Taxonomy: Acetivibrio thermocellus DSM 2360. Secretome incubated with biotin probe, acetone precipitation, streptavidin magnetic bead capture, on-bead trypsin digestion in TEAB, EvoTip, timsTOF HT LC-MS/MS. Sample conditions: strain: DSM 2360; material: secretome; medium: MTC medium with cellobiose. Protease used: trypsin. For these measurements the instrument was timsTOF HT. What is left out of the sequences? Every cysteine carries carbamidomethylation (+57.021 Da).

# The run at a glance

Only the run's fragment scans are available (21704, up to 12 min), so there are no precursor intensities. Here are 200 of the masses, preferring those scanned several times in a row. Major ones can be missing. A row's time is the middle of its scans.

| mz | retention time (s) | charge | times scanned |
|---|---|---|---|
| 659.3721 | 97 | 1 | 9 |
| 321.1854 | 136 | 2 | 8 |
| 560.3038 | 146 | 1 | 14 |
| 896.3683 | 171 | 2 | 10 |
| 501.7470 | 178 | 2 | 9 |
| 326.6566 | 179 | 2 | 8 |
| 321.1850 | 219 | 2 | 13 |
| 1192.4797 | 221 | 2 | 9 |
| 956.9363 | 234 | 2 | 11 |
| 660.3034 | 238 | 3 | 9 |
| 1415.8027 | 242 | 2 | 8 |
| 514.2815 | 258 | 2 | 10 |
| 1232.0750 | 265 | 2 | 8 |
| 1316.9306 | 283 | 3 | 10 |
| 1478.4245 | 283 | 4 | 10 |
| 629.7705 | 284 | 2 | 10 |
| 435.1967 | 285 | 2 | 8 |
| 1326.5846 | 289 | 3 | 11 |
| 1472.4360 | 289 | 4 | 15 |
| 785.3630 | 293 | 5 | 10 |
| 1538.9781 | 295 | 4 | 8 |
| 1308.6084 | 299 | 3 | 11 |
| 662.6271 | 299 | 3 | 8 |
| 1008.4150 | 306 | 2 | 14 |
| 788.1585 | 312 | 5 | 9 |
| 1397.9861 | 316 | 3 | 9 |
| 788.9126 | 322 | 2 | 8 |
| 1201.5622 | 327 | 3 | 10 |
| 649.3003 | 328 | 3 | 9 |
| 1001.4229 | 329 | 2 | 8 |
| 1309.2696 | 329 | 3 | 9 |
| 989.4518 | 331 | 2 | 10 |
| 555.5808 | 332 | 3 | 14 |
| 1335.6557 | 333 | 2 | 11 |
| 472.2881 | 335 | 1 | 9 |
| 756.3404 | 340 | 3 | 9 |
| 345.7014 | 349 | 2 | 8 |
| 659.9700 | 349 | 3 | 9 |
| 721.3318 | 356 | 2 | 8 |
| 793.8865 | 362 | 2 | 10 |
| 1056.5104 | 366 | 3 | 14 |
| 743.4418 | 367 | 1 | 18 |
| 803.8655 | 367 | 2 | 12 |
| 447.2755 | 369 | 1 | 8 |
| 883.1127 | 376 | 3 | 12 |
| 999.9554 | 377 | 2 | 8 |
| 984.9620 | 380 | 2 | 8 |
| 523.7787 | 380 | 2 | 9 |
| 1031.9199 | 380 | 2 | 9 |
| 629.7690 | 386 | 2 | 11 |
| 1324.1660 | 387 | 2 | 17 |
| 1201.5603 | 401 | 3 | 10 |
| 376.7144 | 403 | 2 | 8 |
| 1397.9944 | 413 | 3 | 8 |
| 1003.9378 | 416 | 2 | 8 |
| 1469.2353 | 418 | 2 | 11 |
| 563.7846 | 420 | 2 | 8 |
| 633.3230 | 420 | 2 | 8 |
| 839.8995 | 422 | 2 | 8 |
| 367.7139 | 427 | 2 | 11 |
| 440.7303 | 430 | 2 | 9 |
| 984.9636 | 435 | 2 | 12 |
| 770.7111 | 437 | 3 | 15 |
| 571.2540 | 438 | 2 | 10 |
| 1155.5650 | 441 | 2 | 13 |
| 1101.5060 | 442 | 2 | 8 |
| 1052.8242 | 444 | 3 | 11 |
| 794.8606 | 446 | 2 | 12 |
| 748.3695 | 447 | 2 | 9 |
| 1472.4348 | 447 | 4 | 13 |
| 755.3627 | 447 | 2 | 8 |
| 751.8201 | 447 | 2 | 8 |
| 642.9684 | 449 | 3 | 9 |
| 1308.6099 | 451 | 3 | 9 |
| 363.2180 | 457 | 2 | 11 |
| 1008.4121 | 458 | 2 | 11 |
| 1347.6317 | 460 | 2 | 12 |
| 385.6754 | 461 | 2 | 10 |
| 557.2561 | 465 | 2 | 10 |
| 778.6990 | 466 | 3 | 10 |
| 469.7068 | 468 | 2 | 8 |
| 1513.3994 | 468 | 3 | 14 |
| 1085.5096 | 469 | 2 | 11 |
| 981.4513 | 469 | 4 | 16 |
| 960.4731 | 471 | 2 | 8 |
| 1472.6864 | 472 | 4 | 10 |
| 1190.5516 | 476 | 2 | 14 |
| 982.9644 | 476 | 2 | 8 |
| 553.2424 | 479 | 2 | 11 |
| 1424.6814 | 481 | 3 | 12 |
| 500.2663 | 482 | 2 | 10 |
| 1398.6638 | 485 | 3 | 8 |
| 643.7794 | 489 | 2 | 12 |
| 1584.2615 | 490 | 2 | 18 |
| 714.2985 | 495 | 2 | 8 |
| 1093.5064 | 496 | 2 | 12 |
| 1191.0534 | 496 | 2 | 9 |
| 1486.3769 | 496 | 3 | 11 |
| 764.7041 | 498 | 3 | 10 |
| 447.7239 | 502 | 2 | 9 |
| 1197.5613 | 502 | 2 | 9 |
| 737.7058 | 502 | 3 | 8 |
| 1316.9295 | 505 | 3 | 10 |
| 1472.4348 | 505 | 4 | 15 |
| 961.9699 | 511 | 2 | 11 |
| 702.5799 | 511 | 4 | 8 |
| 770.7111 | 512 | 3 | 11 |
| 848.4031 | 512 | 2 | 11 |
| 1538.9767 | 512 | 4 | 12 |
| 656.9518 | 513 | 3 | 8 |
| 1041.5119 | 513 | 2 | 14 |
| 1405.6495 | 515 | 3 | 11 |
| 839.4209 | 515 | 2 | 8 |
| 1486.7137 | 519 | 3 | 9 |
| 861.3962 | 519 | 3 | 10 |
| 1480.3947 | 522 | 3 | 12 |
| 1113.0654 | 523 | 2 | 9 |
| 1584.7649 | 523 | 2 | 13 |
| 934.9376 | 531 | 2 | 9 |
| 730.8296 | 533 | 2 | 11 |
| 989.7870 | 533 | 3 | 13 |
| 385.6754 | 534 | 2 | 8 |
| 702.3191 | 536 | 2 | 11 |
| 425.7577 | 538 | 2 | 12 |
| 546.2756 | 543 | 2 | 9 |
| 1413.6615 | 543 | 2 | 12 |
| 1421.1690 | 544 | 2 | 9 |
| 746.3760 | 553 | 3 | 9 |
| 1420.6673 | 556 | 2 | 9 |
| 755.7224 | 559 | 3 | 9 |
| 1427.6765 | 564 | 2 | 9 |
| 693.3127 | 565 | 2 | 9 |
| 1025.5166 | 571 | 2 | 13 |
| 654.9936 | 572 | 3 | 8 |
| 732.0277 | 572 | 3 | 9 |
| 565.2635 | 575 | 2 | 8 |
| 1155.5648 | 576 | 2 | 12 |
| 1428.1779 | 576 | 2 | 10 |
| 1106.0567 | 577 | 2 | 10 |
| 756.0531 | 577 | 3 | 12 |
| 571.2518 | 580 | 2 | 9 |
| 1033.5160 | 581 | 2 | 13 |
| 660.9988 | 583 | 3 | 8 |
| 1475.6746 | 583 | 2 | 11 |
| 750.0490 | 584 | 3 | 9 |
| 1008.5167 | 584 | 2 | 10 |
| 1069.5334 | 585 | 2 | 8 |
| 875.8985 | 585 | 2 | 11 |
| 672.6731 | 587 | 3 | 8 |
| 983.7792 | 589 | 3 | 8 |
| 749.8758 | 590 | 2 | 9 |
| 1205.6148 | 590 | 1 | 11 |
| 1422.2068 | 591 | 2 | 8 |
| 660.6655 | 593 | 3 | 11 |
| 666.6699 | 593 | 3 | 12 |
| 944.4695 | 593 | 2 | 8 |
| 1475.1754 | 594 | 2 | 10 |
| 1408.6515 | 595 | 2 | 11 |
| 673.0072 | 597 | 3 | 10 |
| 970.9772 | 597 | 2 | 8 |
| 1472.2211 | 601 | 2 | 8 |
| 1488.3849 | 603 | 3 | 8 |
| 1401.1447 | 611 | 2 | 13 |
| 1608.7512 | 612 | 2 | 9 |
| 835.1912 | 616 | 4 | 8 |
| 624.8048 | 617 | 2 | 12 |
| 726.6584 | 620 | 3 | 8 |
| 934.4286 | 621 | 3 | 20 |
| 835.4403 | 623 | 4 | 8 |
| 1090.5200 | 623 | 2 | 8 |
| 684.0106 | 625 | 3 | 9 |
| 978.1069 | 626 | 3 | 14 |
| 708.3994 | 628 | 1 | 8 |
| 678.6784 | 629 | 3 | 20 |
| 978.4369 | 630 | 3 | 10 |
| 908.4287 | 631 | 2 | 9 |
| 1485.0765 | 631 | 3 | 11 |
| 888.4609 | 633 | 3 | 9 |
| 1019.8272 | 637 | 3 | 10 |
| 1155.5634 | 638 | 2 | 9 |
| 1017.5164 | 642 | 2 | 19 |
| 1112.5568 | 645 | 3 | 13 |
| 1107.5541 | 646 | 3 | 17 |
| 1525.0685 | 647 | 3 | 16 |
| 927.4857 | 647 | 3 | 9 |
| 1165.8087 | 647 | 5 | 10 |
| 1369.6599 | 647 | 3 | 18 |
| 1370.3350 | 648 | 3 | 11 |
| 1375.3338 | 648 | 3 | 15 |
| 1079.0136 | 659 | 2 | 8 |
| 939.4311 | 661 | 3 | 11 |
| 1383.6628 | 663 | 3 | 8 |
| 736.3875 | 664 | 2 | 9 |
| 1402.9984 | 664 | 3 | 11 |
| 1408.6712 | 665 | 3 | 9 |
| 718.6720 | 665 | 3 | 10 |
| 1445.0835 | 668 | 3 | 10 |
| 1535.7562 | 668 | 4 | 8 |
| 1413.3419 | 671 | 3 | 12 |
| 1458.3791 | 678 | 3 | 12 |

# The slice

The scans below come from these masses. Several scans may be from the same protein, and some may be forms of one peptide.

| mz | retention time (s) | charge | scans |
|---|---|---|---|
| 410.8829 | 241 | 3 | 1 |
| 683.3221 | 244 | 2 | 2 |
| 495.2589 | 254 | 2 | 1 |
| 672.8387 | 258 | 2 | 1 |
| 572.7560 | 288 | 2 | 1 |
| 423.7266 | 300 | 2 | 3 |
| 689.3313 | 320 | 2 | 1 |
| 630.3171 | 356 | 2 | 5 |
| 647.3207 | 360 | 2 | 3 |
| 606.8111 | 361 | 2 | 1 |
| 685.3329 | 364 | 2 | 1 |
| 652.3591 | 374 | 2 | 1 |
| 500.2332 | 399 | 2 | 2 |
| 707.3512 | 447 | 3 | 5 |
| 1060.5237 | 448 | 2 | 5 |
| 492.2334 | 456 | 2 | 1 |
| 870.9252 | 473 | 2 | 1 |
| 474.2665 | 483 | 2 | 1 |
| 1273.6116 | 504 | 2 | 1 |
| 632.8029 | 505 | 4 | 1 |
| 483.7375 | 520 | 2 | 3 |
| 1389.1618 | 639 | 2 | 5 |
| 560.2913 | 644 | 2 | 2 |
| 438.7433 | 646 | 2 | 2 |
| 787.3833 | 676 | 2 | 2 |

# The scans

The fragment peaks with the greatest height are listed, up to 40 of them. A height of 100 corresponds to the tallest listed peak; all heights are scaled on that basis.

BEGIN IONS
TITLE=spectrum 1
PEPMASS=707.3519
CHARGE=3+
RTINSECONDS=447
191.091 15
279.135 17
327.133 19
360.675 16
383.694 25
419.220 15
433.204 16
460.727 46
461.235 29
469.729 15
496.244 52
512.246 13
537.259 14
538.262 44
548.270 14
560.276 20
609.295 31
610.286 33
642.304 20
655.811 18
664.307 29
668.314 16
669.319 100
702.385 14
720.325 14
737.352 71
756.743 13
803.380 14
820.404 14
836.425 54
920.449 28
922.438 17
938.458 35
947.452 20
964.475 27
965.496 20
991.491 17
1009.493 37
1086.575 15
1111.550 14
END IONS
Peak annotations: y4 at 538.262; y5 +A at 609.295; y6 +Q at 737.352; y7 +V at 836.425; y8 +Q at 964.475; y9 +F at 1111.550; b6 at 669.319; b9 +PAT at 938.458; b10 +A at 1009.493; y6-NH3 at 720.325; y8-NH3 at 947.452; b5-H2O at 537.259; b9-H2O at 920.449; b10-H2O at 991.491
Rank 1: IPQSENPATAFQVQANNYK
Reliability: very likely
Not ruled out: none close

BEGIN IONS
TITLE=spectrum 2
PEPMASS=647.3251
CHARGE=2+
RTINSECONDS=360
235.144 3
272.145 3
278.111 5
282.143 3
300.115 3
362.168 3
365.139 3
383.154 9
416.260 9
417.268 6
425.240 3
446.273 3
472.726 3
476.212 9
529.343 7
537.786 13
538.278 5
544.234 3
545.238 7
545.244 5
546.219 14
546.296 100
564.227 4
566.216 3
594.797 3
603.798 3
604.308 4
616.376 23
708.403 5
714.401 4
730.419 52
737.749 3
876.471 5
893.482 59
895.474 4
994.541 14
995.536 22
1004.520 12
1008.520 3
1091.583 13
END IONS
Peak annotations: y3 +LQR at 416.260; y4 +I at 529.343; y5 +S at 616.376; y6 +N at 730.419; y7 +Y at 893.482; y9 +PT at 1091.583; y9++ at 546.296; b3 +SDP at 300.115; b5 +TY at 564.227; y9-NH3++ at 537.786; y10-H2O++ at 594.797; b4-H2O at 383.154; b5-H2O at 546.219; internal YN at 278.111; internal PTY at 362.168; internal PTYN at 476.212
Rank 1: SDPTYNSILQR
Reliability: near certain
Not ruled out: none close

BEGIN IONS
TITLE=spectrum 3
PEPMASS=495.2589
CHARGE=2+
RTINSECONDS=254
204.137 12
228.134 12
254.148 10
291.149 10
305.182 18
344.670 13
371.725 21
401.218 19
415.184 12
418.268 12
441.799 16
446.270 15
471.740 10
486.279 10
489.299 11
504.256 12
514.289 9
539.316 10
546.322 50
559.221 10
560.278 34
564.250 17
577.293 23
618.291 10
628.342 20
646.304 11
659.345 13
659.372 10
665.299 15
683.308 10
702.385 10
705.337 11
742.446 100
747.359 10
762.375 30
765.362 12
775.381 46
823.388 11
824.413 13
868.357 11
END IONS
Peak annotations: y2 +GK at 204.137; y3 +T at 305.182; y4 +I at 418.268; y5 +A at 489.299; y6 +G at 546.322; y8 +PV at 742.446; y8++ at 371.725; internal VGA at 228.134; internal PVG at 254.148; internal PVGAIT at 539.316
Rank 1: SCPVGAITGK
Reliability: near certain
Not ruled out: none close

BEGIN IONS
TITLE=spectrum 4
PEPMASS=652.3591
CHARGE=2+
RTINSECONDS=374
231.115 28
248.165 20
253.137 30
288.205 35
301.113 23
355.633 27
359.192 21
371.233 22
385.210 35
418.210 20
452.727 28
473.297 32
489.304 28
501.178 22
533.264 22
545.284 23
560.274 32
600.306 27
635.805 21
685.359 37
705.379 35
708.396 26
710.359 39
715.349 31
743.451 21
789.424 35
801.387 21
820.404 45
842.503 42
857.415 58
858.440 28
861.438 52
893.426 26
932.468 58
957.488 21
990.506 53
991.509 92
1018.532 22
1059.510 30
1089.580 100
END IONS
Peak annotations: y2 +TK at 248.165; y5 +GAI at 489.304; y7 +SE at 705.379; y8 +D at 820.404; y10 +GI at 990.506; y11 +V at 1089.580; y11++ at 545.284; b4 at 371.233; internal VGID at 385.210
Rank 1: ITVGIDSEGAITK
Reliability: near certain
Not ruled out: none close

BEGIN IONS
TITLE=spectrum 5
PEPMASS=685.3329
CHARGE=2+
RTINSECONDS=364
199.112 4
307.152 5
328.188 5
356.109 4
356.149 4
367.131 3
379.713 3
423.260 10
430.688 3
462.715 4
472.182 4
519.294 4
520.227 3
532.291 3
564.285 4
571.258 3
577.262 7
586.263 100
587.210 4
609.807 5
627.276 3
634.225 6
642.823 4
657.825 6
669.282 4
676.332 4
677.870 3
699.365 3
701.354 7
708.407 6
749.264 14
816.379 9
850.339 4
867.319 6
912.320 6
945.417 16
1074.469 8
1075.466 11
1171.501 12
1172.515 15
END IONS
Peak annotations: y3 +YIK at 423.260; y5 +YD at 701.354; y6 +D at 816.379; y7 +E at 945.417; y8 +E at 1074.469; y9 +P at 1171.501; y9++ at 586.263; y9-H2O++ at 577.262; y10-NH3++ at 627.276; precursor-H2O++ at 676.332; internal PEE at 356.149; internal PEEDYD at 749.264; y9 13C at 1172.515
Rank 1: VVPEEDYDYIK
Reliability: near certain
Not ruled out: none close

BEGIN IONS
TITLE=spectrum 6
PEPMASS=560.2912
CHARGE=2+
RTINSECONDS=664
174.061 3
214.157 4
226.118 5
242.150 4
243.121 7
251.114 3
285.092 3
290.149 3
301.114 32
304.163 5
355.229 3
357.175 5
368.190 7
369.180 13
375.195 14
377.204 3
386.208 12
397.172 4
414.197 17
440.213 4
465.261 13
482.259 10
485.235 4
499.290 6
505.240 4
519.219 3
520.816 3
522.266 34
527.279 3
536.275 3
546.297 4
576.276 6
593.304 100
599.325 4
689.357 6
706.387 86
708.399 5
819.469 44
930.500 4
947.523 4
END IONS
Peak annotations: y2 +ER at 304.163; y3 +A at 375.195; y4 +F at 522.266; y5 +A at 593.304; y6 +L at 706.387; y7 +L at 819.469; y8 +Q at 947.523; b3 +GDQ at 301.114; b4 +L at 414.197; b5 +L at 527.279; y4-NH3 at 505.240; y5-NH3 at 576.276; y6-NH3 at 689.357; y8-NH3 at 930.500; y8-H2O++ at 465.261; b4-NH3 at 397.172; a5 at 499.290; internal QL at 242.150; internal AFA at 290.149; internal DQL at 357.175
Rank 1: GDQLLAFAER
Reliability: near certain
Not ruled out: none close

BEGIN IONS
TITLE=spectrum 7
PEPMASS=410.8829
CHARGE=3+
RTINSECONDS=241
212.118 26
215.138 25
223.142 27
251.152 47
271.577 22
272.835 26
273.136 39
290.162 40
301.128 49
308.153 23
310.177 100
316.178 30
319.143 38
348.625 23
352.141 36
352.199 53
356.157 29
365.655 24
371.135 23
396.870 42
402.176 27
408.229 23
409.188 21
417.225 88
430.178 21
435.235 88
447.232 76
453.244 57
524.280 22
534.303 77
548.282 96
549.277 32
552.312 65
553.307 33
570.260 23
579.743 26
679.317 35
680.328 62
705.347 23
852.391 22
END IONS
Peak annotations: y2 +YK at 310.177; y3 +H at 447.232; y4 +T at 548.282; y5 +M at 679.317; b2 +HI at 251.152; b3 +T at 352.199; b4 +T at 453.244; b5 +V at 552.312; b4-H2O at 435.235; b5-H2O at 534.303; internal IT at 215.138; internal HY-CO at 273.136; internal HY at 301.128; internal THY at 402.176
Rank 1: HITTVMTHYK
Reliability: near certain
Not ruled out: none close

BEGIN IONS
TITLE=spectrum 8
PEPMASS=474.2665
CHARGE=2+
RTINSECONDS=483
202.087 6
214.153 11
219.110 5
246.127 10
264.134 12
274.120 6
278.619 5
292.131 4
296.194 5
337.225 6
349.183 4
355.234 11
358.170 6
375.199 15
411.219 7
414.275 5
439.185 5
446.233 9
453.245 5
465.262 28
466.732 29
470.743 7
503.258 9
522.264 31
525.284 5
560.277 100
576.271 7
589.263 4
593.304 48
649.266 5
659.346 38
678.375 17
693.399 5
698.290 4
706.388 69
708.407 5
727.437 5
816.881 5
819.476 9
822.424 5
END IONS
Against scan 6, the neutral mass is about 172.05 Da lighter. Recurring here: that scan's y3, y4, y5, y6 and y7. Moved by the same mass: that scan's b5 to 355.234 (b3 here).
Peak annotations: y3 +AER at 375.199; y4 +F at 522.264; y5 +A at 593.304; y6 +L at 706.388; y7 +L at 819.476; b3 +QLL at 355.234; y3-NH3 at 358.170; y5-NH3 at 576.271; b3-H2O at 337.225; a2 at 214.153; precursor-H2O++ at 465.262; internal AF at 219.110
Rank 1: QLLAFAER
Reliability: near certain
Not ruled out: none close

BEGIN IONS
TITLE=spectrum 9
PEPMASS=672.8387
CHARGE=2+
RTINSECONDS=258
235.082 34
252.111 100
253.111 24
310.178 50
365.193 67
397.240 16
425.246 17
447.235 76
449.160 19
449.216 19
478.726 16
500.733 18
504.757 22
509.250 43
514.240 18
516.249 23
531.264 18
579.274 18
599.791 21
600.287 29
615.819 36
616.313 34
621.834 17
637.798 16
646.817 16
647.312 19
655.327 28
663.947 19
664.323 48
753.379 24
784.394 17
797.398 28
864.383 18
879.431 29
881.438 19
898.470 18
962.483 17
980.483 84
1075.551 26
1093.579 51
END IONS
Compared with scan 7, the neutral mass is about 114.04 Da heavier. Shared peaks include that scan's y2 and y3. Moved by the same mass: scan 7's b2 to 365.193 (b3 here).
Peak annotations: y2 +YK at 310.178; y3 +H at 447.235; y7 at 879.431; y8 +T at 980.483; y9 +I at 1093.579; y10++ +H at 615.819; b2 +NH at 252.111; b3 +I at 365.193; b7 at 797.398; b10++ +THY at 599.791; y4-NH3 at 531.264; y8-H2O at 962.483; y9-H2O at 1075.551; b2-NH3 at 235.082; b4-NH3 at 449.216; b9-H2O++ at 509.250; precursor-NH3++ at 664.323; b10++ 13C at 600.287
Rank 1: NHITTVMTHYK
Reliability: near certain
Not ruled out: none close

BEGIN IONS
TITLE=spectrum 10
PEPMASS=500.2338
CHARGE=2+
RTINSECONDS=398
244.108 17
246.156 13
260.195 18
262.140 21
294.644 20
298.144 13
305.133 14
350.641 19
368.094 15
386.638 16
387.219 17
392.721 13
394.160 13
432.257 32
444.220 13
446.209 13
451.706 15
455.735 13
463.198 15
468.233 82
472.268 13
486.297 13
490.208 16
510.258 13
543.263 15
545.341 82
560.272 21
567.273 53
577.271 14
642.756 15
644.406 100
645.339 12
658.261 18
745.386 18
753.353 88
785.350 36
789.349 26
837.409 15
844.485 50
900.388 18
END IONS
Peak annotations: y2 +DK at 262.140; y4 +FT at 510.258; y5 +G at 567.273; y6 +W at 753.353; y7 +M[Oxidation] at 900.388; b4 at 490.208; b7-CH4SO at 789.349; precursor-CH4SO++ at 468.233
Rank 1: VM[Oxidation]WGFTDK
Reliability: near certain
Not ruled out: none close

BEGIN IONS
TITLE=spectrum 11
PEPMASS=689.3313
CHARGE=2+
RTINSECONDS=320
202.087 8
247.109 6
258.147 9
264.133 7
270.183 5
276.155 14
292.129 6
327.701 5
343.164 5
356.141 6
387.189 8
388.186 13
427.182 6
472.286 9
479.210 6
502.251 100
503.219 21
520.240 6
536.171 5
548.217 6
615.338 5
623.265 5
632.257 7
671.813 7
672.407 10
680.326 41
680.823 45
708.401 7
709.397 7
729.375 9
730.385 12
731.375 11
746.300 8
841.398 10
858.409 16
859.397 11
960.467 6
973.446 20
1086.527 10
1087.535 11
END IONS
Peak annotations: y2 +EK at 276.155; y4 +PE at 502.251; y5 +I at 615.338; y6 +N at 729.375; y7 +E at 858.409; y9 +LD at 1086.527; b2 +QY at 292.129; b4 +LD at 520.240; y2-H2O at 258.147; y3-H2O at 387.189; y7-NH3 at 841.398; b3-NH3 at 388.186; b4-NH3 at 503.219; b5-NH3 at 632.257; b6-NH3 at 746.300; a2 at 264.133; precursor-H2O++ at 680.326; precursor-NH3++ at 680.823; y9 13C at 1087.535
Rank 1: QYLDENIPEEK
Reliability: near certain
Not ruled out: none close

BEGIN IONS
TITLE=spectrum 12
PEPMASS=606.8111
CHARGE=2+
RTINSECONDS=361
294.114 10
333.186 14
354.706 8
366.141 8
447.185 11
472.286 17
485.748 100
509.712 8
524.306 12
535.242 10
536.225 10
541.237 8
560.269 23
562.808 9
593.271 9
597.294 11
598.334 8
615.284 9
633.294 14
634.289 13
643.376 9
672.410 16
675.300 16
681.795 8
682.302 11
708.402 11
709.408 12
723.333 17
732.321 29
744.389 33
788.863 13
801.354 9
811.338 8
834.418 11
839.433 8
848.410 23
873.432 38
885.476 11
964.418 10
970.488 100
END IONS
Peak annotations: y4 at 524.306; y6 +GY at 744.389; y7 +E at 873.432; y8 +P at 970.488; y8++ at 485.748; internal PEGY at 447.185; internal PEGYL at 560.269; internal PEGYLY at 723.333
Rank 1: IEPEGYLYTK
Reliability: very likely
Not ruled out: none close

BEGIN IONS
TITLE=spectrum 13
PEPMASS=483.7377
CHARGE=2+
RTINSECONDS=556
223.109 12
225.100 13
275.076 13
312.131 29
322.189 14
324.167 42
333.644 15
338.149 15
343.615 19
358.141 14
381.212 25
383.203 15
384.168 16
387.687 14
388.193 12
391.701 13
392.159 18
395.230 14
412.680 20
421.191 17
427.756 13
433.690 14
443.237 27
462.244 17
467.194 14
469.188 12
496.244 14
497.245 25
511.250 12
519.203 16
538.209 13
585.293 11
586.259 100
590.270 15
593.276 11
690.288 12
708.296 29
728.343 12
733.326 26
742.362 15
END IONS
Peak annotations: nothing assigned
Rank 1: unknown

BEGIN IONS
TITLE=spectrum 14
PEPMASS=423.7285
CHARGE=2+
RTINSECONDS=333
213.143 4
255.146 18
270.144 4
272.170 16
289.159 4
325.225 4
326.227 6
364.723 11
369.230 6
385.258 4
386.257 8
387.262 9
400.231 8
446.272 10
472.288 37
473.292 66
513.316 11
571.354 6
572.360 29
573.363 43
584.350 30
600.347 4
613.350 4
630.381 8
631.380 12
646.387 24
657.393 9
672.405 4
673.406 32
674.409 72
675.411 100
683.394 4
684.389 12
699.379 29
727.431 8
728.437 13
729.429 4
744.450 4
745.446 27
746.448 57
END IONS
Peak annotations: y2 +PR at 272.170; y3 +Q at 400.231; y4 +L at 513.316; y5 +A at 584.350; y6 +D at 699.379; y2-NH3 at 255.146
Rank 1: FDALQPR
Reliability: very likely
Not ruled out: none close

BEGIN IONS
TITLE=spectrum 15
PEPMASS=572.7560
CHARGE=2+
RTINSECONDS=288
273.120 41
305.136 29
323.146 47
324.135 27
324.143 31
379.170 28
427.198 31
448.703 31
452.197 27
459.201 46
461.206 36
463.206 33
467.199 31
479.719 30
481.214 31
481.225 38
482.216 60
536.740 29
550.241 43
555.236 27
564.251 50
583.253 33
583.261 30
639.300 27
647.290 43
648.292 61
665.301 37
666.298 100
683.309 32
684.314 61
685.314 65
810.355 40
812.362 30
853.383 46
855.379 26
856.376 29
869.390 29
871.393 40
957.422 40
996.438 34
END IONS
Peak annotations: y4 at 463.206; y6 +QG at 648.292; b8 at 810.355
Rank 1: HSQSGQGQSTQ
Reliability: toss-up
Not ruled out: none close

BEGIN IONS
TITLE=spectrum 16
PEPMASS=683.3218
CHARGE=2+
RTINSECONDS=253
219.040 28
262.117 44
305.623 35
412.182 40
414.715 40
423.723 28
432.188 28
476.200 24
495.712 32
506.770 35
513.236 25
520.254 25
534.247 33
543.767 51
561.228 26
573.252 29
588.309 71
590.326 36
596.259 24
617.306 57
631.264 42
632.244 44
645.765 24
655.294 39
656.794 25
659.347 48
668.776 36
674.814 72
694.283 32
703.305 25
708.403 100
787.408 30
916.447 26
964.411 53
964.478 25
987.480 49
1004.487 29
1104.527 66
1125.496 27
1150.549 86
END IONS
Peak annotations: y5 at 588.309; y6 +A at 659.347; y7 +Q at 787.408; y8 +E at 916.447; y10 +TS at 1104.527; b2 +FN at 262.117; y10-H2O++ at 543.767; b4-H2O at 432.188; b5-H2O at 561.228; precursor-NH3++ at 674.814
Rank 1: FNTSEQAADLNR
Reliability: near certain
Not ruled out: none close

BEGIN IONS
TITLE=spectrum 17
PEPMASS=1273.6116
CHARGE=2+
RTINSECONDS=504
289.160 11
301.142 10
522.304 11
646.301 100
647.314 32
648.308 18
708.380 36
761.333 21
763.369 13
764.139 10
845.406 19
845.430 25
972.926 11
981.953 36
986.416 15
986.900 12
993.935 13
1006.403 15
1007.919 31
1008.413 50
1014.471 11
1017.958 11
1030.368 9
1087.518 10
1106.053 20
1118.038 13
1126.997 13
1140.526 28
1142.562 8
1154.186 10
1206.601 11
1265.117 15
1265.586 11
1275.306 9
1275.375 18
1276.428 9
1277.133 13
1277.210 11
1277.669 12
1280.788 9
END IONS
Peak annotations: nothing assigned
Rank 1: not identified

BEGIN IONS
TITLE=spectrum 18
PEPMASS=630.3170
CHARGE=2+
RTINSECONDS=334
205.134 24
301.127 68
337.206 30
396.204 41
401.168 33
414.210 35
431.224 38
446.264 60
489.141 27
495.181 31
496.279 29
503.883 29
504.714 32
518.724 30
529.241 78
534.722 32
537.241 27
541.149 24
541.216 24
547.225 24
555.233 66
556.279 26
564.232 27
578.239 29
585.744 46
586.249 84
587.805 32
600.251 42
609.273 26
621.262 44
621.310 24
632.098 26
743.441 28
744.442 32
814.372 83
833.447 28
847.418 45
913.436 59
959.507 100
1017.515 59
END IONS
Peak annotations: y4 at 446.264; y9 at 959.507; b2 +HY at 301.127; b3 +I at 414.210; b4 +D at 529.241; b7 +GID at 814.372; b8 +V at 913.436; b3-H2O at 396.204; precursor-H2O++ at 621.310; internal DGID at 401.168
Rank 1: HYIDGIDVEAK
Reliability: very likely
Not ruled out: none close

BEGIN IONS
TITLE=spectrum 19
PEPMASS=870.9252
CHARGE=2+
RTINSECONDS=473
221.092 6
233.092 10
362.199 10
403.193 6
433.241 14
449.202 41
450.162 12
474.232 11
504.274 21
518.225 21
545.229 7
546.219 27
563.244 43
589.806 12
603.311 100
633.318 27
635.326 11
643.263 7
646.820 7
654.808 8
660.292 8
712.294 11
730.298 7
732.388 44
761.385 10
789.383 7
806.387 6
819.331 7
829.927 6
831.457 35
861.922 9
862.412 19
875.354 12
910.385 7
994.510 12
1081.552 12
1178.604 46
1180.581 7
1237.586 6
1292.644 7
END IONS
Peak annotations: y4 at 362.199; y5 +A at 433.241; y6 +A at 504.274; y7 +E at 633.318; y8 +V at 732.388; y9 +V at 831.457; y10 +Y at 994.510; y11 +S at 1081.552; y12 +P at 1178.604; y12++ at 589.806; y13 +N at 1292.644; y13++ at 646.820; y16++ +GLD at 789.383; b2 +YG at 221.092; b4 +LD at 449.202; b5 +N at 563.244; b6 +P at 660.292; b8 +SY at 910.385; b11 +VVE at 1237.586; b5-H2O at 545.229; b5-NH3 at 546.219; b6-NH3 at 643.263; b7-NH3 at 730.298; precursor-H2O++ at 861.922; precursor-NH3++ at 862.412
Rank 1: YGLDNPSYVVEAAAGSK
Reliability: near certain
Not ruled out: none close

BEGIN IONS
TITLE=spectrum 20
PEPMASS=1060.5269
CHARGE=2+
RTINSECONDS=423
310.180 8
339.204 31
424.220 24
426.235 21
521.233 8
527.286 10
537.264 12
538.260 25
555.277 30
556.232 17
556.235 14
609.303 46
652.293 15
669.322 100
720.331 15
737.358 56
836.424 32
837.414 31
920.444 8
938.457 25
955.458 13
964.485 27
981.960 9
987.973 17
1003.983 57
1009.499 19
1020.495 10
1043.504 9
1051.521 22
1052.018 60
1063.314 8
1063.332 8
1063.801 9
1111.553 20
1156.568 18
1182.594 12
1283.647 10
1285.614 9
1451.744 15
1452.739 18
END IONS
The same neutral mass as scan 1, in a different charge state and at about the same time. Recurring here: that scan's b9, b10, y4, y5, y6, y7, y8 and y9.
Peak annotations: y2 +YK at 310.180; y3 +N at 424.220; y4 +N at 538.260; y5 +A at 609.303; y6 +Q at 737.358; y7 +V at 836.424; y8 +Q at 964.485; y9 +F at 1111.553; y10 +A at 1182.594; y11 +T at 1283.647; y13 +PA at 1451.744; y17++ at 955.458; y18++ +P at 1003.983; b3 +IPQ at 339.204; b4 +S at 426.235; b5 +E at 555.277; b6 +N at 669.322; b8 +PA at 837.414; b9 +T at 938.457; b10 +A at 1009.499; b11 +F at 1156.568; y4-NH3 at 521.233; y6-NH3 at 720.331; b5-H2O at 537.264; b6-NH3 at 652.293; b9-H2O at 920.444; a5 at 527.286; precursor-H2O++ at 1051.521; precursor-NH3++ at 1052.018; internal PQSEN at 556.235; y13 13C at 1452.739
Rank 1: IPQSENPATAFQVQANNYK
Reliability: near certain
Not ruled out: none close

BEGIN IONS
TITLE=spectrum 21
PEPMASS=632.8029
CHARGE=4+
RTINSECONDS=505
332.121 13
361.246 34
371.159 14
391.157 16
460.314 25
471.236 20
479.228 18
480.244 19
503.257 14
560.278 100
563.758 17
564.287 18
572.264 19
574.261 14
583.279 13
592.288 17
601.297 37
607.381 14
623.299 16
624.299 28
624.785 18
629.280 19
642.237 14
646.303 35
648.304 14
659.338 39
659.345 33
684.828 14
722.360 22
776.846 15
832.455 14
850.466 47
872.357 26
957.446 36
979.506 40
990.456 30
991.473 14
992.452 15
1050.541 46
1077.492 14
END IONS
Peak annotations: nothing assigned
Rank 1: no peptide assigned

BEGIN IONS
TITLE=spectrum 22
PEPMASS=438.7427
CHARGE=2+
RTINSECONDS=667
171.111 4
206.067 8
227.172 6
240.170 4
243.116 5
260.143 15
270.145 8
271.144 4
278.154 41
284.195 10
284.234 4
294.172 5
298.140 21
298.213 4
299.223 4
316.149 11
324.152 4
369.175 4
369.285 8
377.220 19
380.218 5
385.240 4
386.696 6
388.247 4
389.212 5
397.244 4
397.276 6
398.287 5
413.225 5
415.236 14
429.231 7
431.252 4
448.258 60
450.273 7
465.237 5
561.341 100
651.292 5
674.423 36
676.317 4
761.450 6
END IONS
Peak annotations: y2 +MK at 278.154; y3 +V at 377.220; y4 +A at 448.258; y5 +L at 561.341; y6 +L at 674.423; y7 +S at 761.450; b3 +DSL at 316.149; b4 +L at 429.231; y2-H2O at 260.143; b3-H2O at 298.140; internal AV at 171.111; internal LL at 227.172; internal LAV at 284.195; internal LLA at 298.213; internal SLLA at 385.240; internal LAVM at 415.236
Rank 1: DSLLAVMK
Reliability: near certain
Not ruled out: none close

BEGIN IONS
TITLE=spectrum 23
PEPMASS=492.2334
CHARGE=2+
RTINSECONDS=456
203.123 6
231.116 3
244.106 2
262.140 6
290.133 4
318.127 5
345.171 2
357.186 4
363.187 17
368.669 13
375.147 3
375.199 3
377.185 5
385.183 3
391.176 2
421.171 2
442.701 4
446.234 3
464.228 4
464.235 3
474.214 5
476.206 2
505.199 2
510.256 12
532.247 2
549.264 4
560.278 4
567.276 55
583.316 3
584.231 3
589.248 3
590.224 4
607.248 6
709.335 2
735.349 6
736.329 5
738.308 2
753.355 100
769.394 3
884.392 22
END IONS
Compared with scan 10, the neutral mass is about 16.00 Da lighter. The peaks in common include scan 10's y2, y4, y5 and y6. Shifted by that mass: scan 10's b4 to 474.214, y7 to 884.392.
Peak annotations: y2 +DK at 262.140; y3 +T at 363.187; y4 +F at 510.256; y5 +G at 567.276; y6 +W at 753.355; y6++ at 377.185; y7 +M at 884.392; y7++ at 442.701; b2 +VM at 231.116; b4 +WG at 474.214; y3-H2O at 345.171; y5-H2O at 549.264; y6-H2O at 735.349; y6-NH3 at 736.329; y6-NH3++ at 368.669; a2 at 203.123; internal WG at 244.106; internal MW-CO at 290.133; internal MW at 318.127; internal MWG at 375.147; internal WGF at 391.176; internal GFTD at 421.171
Rank 1: VMWGFTDK
Reliability: near certain
Not ruled out: none close

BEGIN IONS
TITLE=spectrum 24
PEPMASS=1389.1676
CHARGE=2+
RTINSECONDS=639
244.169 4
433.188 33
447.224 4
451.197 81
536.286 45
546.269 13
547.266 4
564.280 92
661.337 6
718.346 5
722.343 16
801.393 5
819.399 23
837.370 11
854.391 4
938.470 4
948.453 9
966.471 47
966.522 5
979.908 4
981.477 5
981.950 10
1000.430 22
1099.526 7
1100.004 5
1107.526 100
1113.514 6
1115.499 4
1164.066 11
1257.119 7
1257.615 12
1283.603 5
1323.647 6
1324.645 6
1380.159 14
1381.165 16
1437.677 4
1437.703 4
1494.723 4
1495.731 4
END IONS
Peak annotations: y2 +PK at 244.169; y6 at 722.343; y7 +D at 837.370; y8 +Y at 1000.430; y9 +I at 1113.514; y11 +PL at 1323.647; y12 +N at 1437.703; y13 +G at 1494.723; y20++ at 1107.526; y21++ +I at 1164.066; y22++ +W at 1257.119; b3 +YTW at 451.197; b4 +I at 564.280; b5 +P at 661.337; b6 +G at 718.346; b7 +T at 819.399; b8 +F at 966.471; b11 +PGY at 1283.603; b3-H2O at 433.188; b4-H2O at 546.269; b7-H2O at 801.393; b8-H2O at 948.453; a4 at 536.286; a8 at 938.470; precursor-H2O++ at 1380.159; y22++ 13C at 1257.615; y11 13C at 1324.645; y13 13C at 1495.731
Rank 1: YTWIPGTFPGYGNPLIYDSNYNPK
Reliability: near certain
Not ruled out: none close

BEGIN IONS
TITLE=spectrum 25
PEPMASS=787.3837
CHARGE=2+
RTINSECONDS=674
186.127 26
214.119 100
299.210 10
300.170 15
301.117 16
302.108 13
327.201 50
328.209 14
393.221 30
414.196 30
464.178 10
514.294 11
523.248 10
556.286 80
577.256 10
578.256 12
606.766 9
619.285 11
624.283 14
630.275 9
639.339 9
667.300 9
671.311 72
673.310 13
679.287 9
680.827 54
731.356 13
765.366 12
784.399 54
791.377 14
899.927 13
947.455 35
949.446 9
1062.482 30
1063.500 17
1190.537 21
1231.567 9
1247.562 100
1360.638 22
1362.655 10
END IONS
Peak annotations: y3 +AFR at 393.221; y4 +Y at 556.286; y5 +D at 671.311; y6 +L at 784.399; y7 +Y at 947.455; y8 +D at 1062.482; y9 +Q at 1190.537; y10 +G at 1247.562; y10++ at 624.283; y11 +I at 1360.638; y11++ at 680.827; b2 +NV at 214.119; b3 +I at 327.201; a3 at 299.210; internal IGQD at 414.196; internal GQDY at 464.178
Rank 1: NVIGQDYLDYAFR
Reliability: near certain
Not ruled out: none close

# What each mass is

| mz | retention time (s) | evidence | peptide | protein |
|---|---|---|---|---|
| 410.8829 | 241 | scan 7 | HITTVMTHYK | xynZ |
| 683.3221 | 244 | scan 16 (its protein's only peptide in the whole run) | FNTSEQAADLNR | Glucanase (A3DJ82) (rests on one peptide) |
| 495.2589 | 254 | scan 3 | SCPVGAITGK | NADH dehydrogenase (Quinone) (A3DCI8) |
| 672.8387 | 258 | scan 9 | NHITTVMTHYK | xynZ |
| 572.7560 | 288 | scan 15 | HSQSGQGQSTQ (only a guess) | FLG2 of Homo sapiens, a contaminant, if the peptide is right |
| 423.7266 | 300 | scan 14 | FDALQPR | xynZ |
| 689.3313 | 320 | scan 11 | QYLDENIPEEK | Lipoprotein (A3DEF1) |
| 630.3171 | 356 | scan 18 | HYIDGIDVEAK | DUF4340 domain-containing protein (A3DIX9) |
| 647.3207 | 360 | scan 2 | SDPTYNSILQR | xynZ |
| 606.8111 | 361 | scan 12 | IEPEGYLYTK | NADH dehydrogenase (Quinone) (A3DCI8) |
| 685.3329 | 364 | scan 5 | VVPEEDYDYIK | Lipoprotein (A3DEF1) |
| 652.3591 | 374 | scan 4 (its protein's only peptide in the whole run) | ITVGIDSEGAITK | rnfG (rests on one peptide) |
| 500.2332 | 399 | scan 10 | VM[Oxidation]WGFTDK | xynZ |
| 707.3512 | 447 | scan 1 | IPQSENPATAFQVQANNYK | xynZ |
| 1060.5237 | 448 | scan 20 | IPQSENPATAFQVQANNYK | xynZ |
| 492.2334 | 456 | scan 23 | VMWGFTDK | xynZ |
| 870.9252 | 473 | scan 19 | YGLDNPSYVVEAAAGSK | DUF4340 domain-containing protein (A3DIX9) |
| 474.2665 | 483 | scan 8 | QLLAFAER | xynZ |
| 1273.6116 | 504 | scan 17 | unknown | - |
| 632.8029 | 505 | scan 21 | unknown | - |
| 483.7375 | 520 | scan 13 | unknown | - |
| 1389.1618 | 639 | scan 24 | YTWIPGTFPGYGNPLIYDSNYNPK | xynZ |
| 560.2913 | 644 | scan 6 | GDQLLAFAER | xynZ |
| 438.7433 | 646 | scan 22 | DSLLAVMK | xynZ |
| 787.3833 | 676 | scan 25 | NVIGQDYLDYAFR | xynZ |

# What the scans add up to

- Scans 1, 2, 6, 7, 8, 9, 10, 14, 20, 22, 23, 24 and 25: 11 peptides of Endo-1,4-beta-xylanase Z (xynZ, P10478). These scans cover residues 541-551, 564-570, 579-588, 616-634, 661-673, 759-777 and 793-824 of its 837 residues.
- Scans 3 and 12: 2 peptides of NADH dehydrogenase (Quinone) (Cthe_0429, A3DCI8). These scans cover residues 89-98 and 585-594 of its 624 residues.
- Scans 5 and 11: 2 peptides of Lipoprotein (Cthe_1098, A3DEF1). These scans cover residues 187-197 and 243-253 of its 429 residues.
- Scans 18 and 19: 2 peptides of DUF4340 domain-containing protein (Cthe_2709, A3DIX9). These scans cover residues 251-267 and 377-387 of its 492 residues.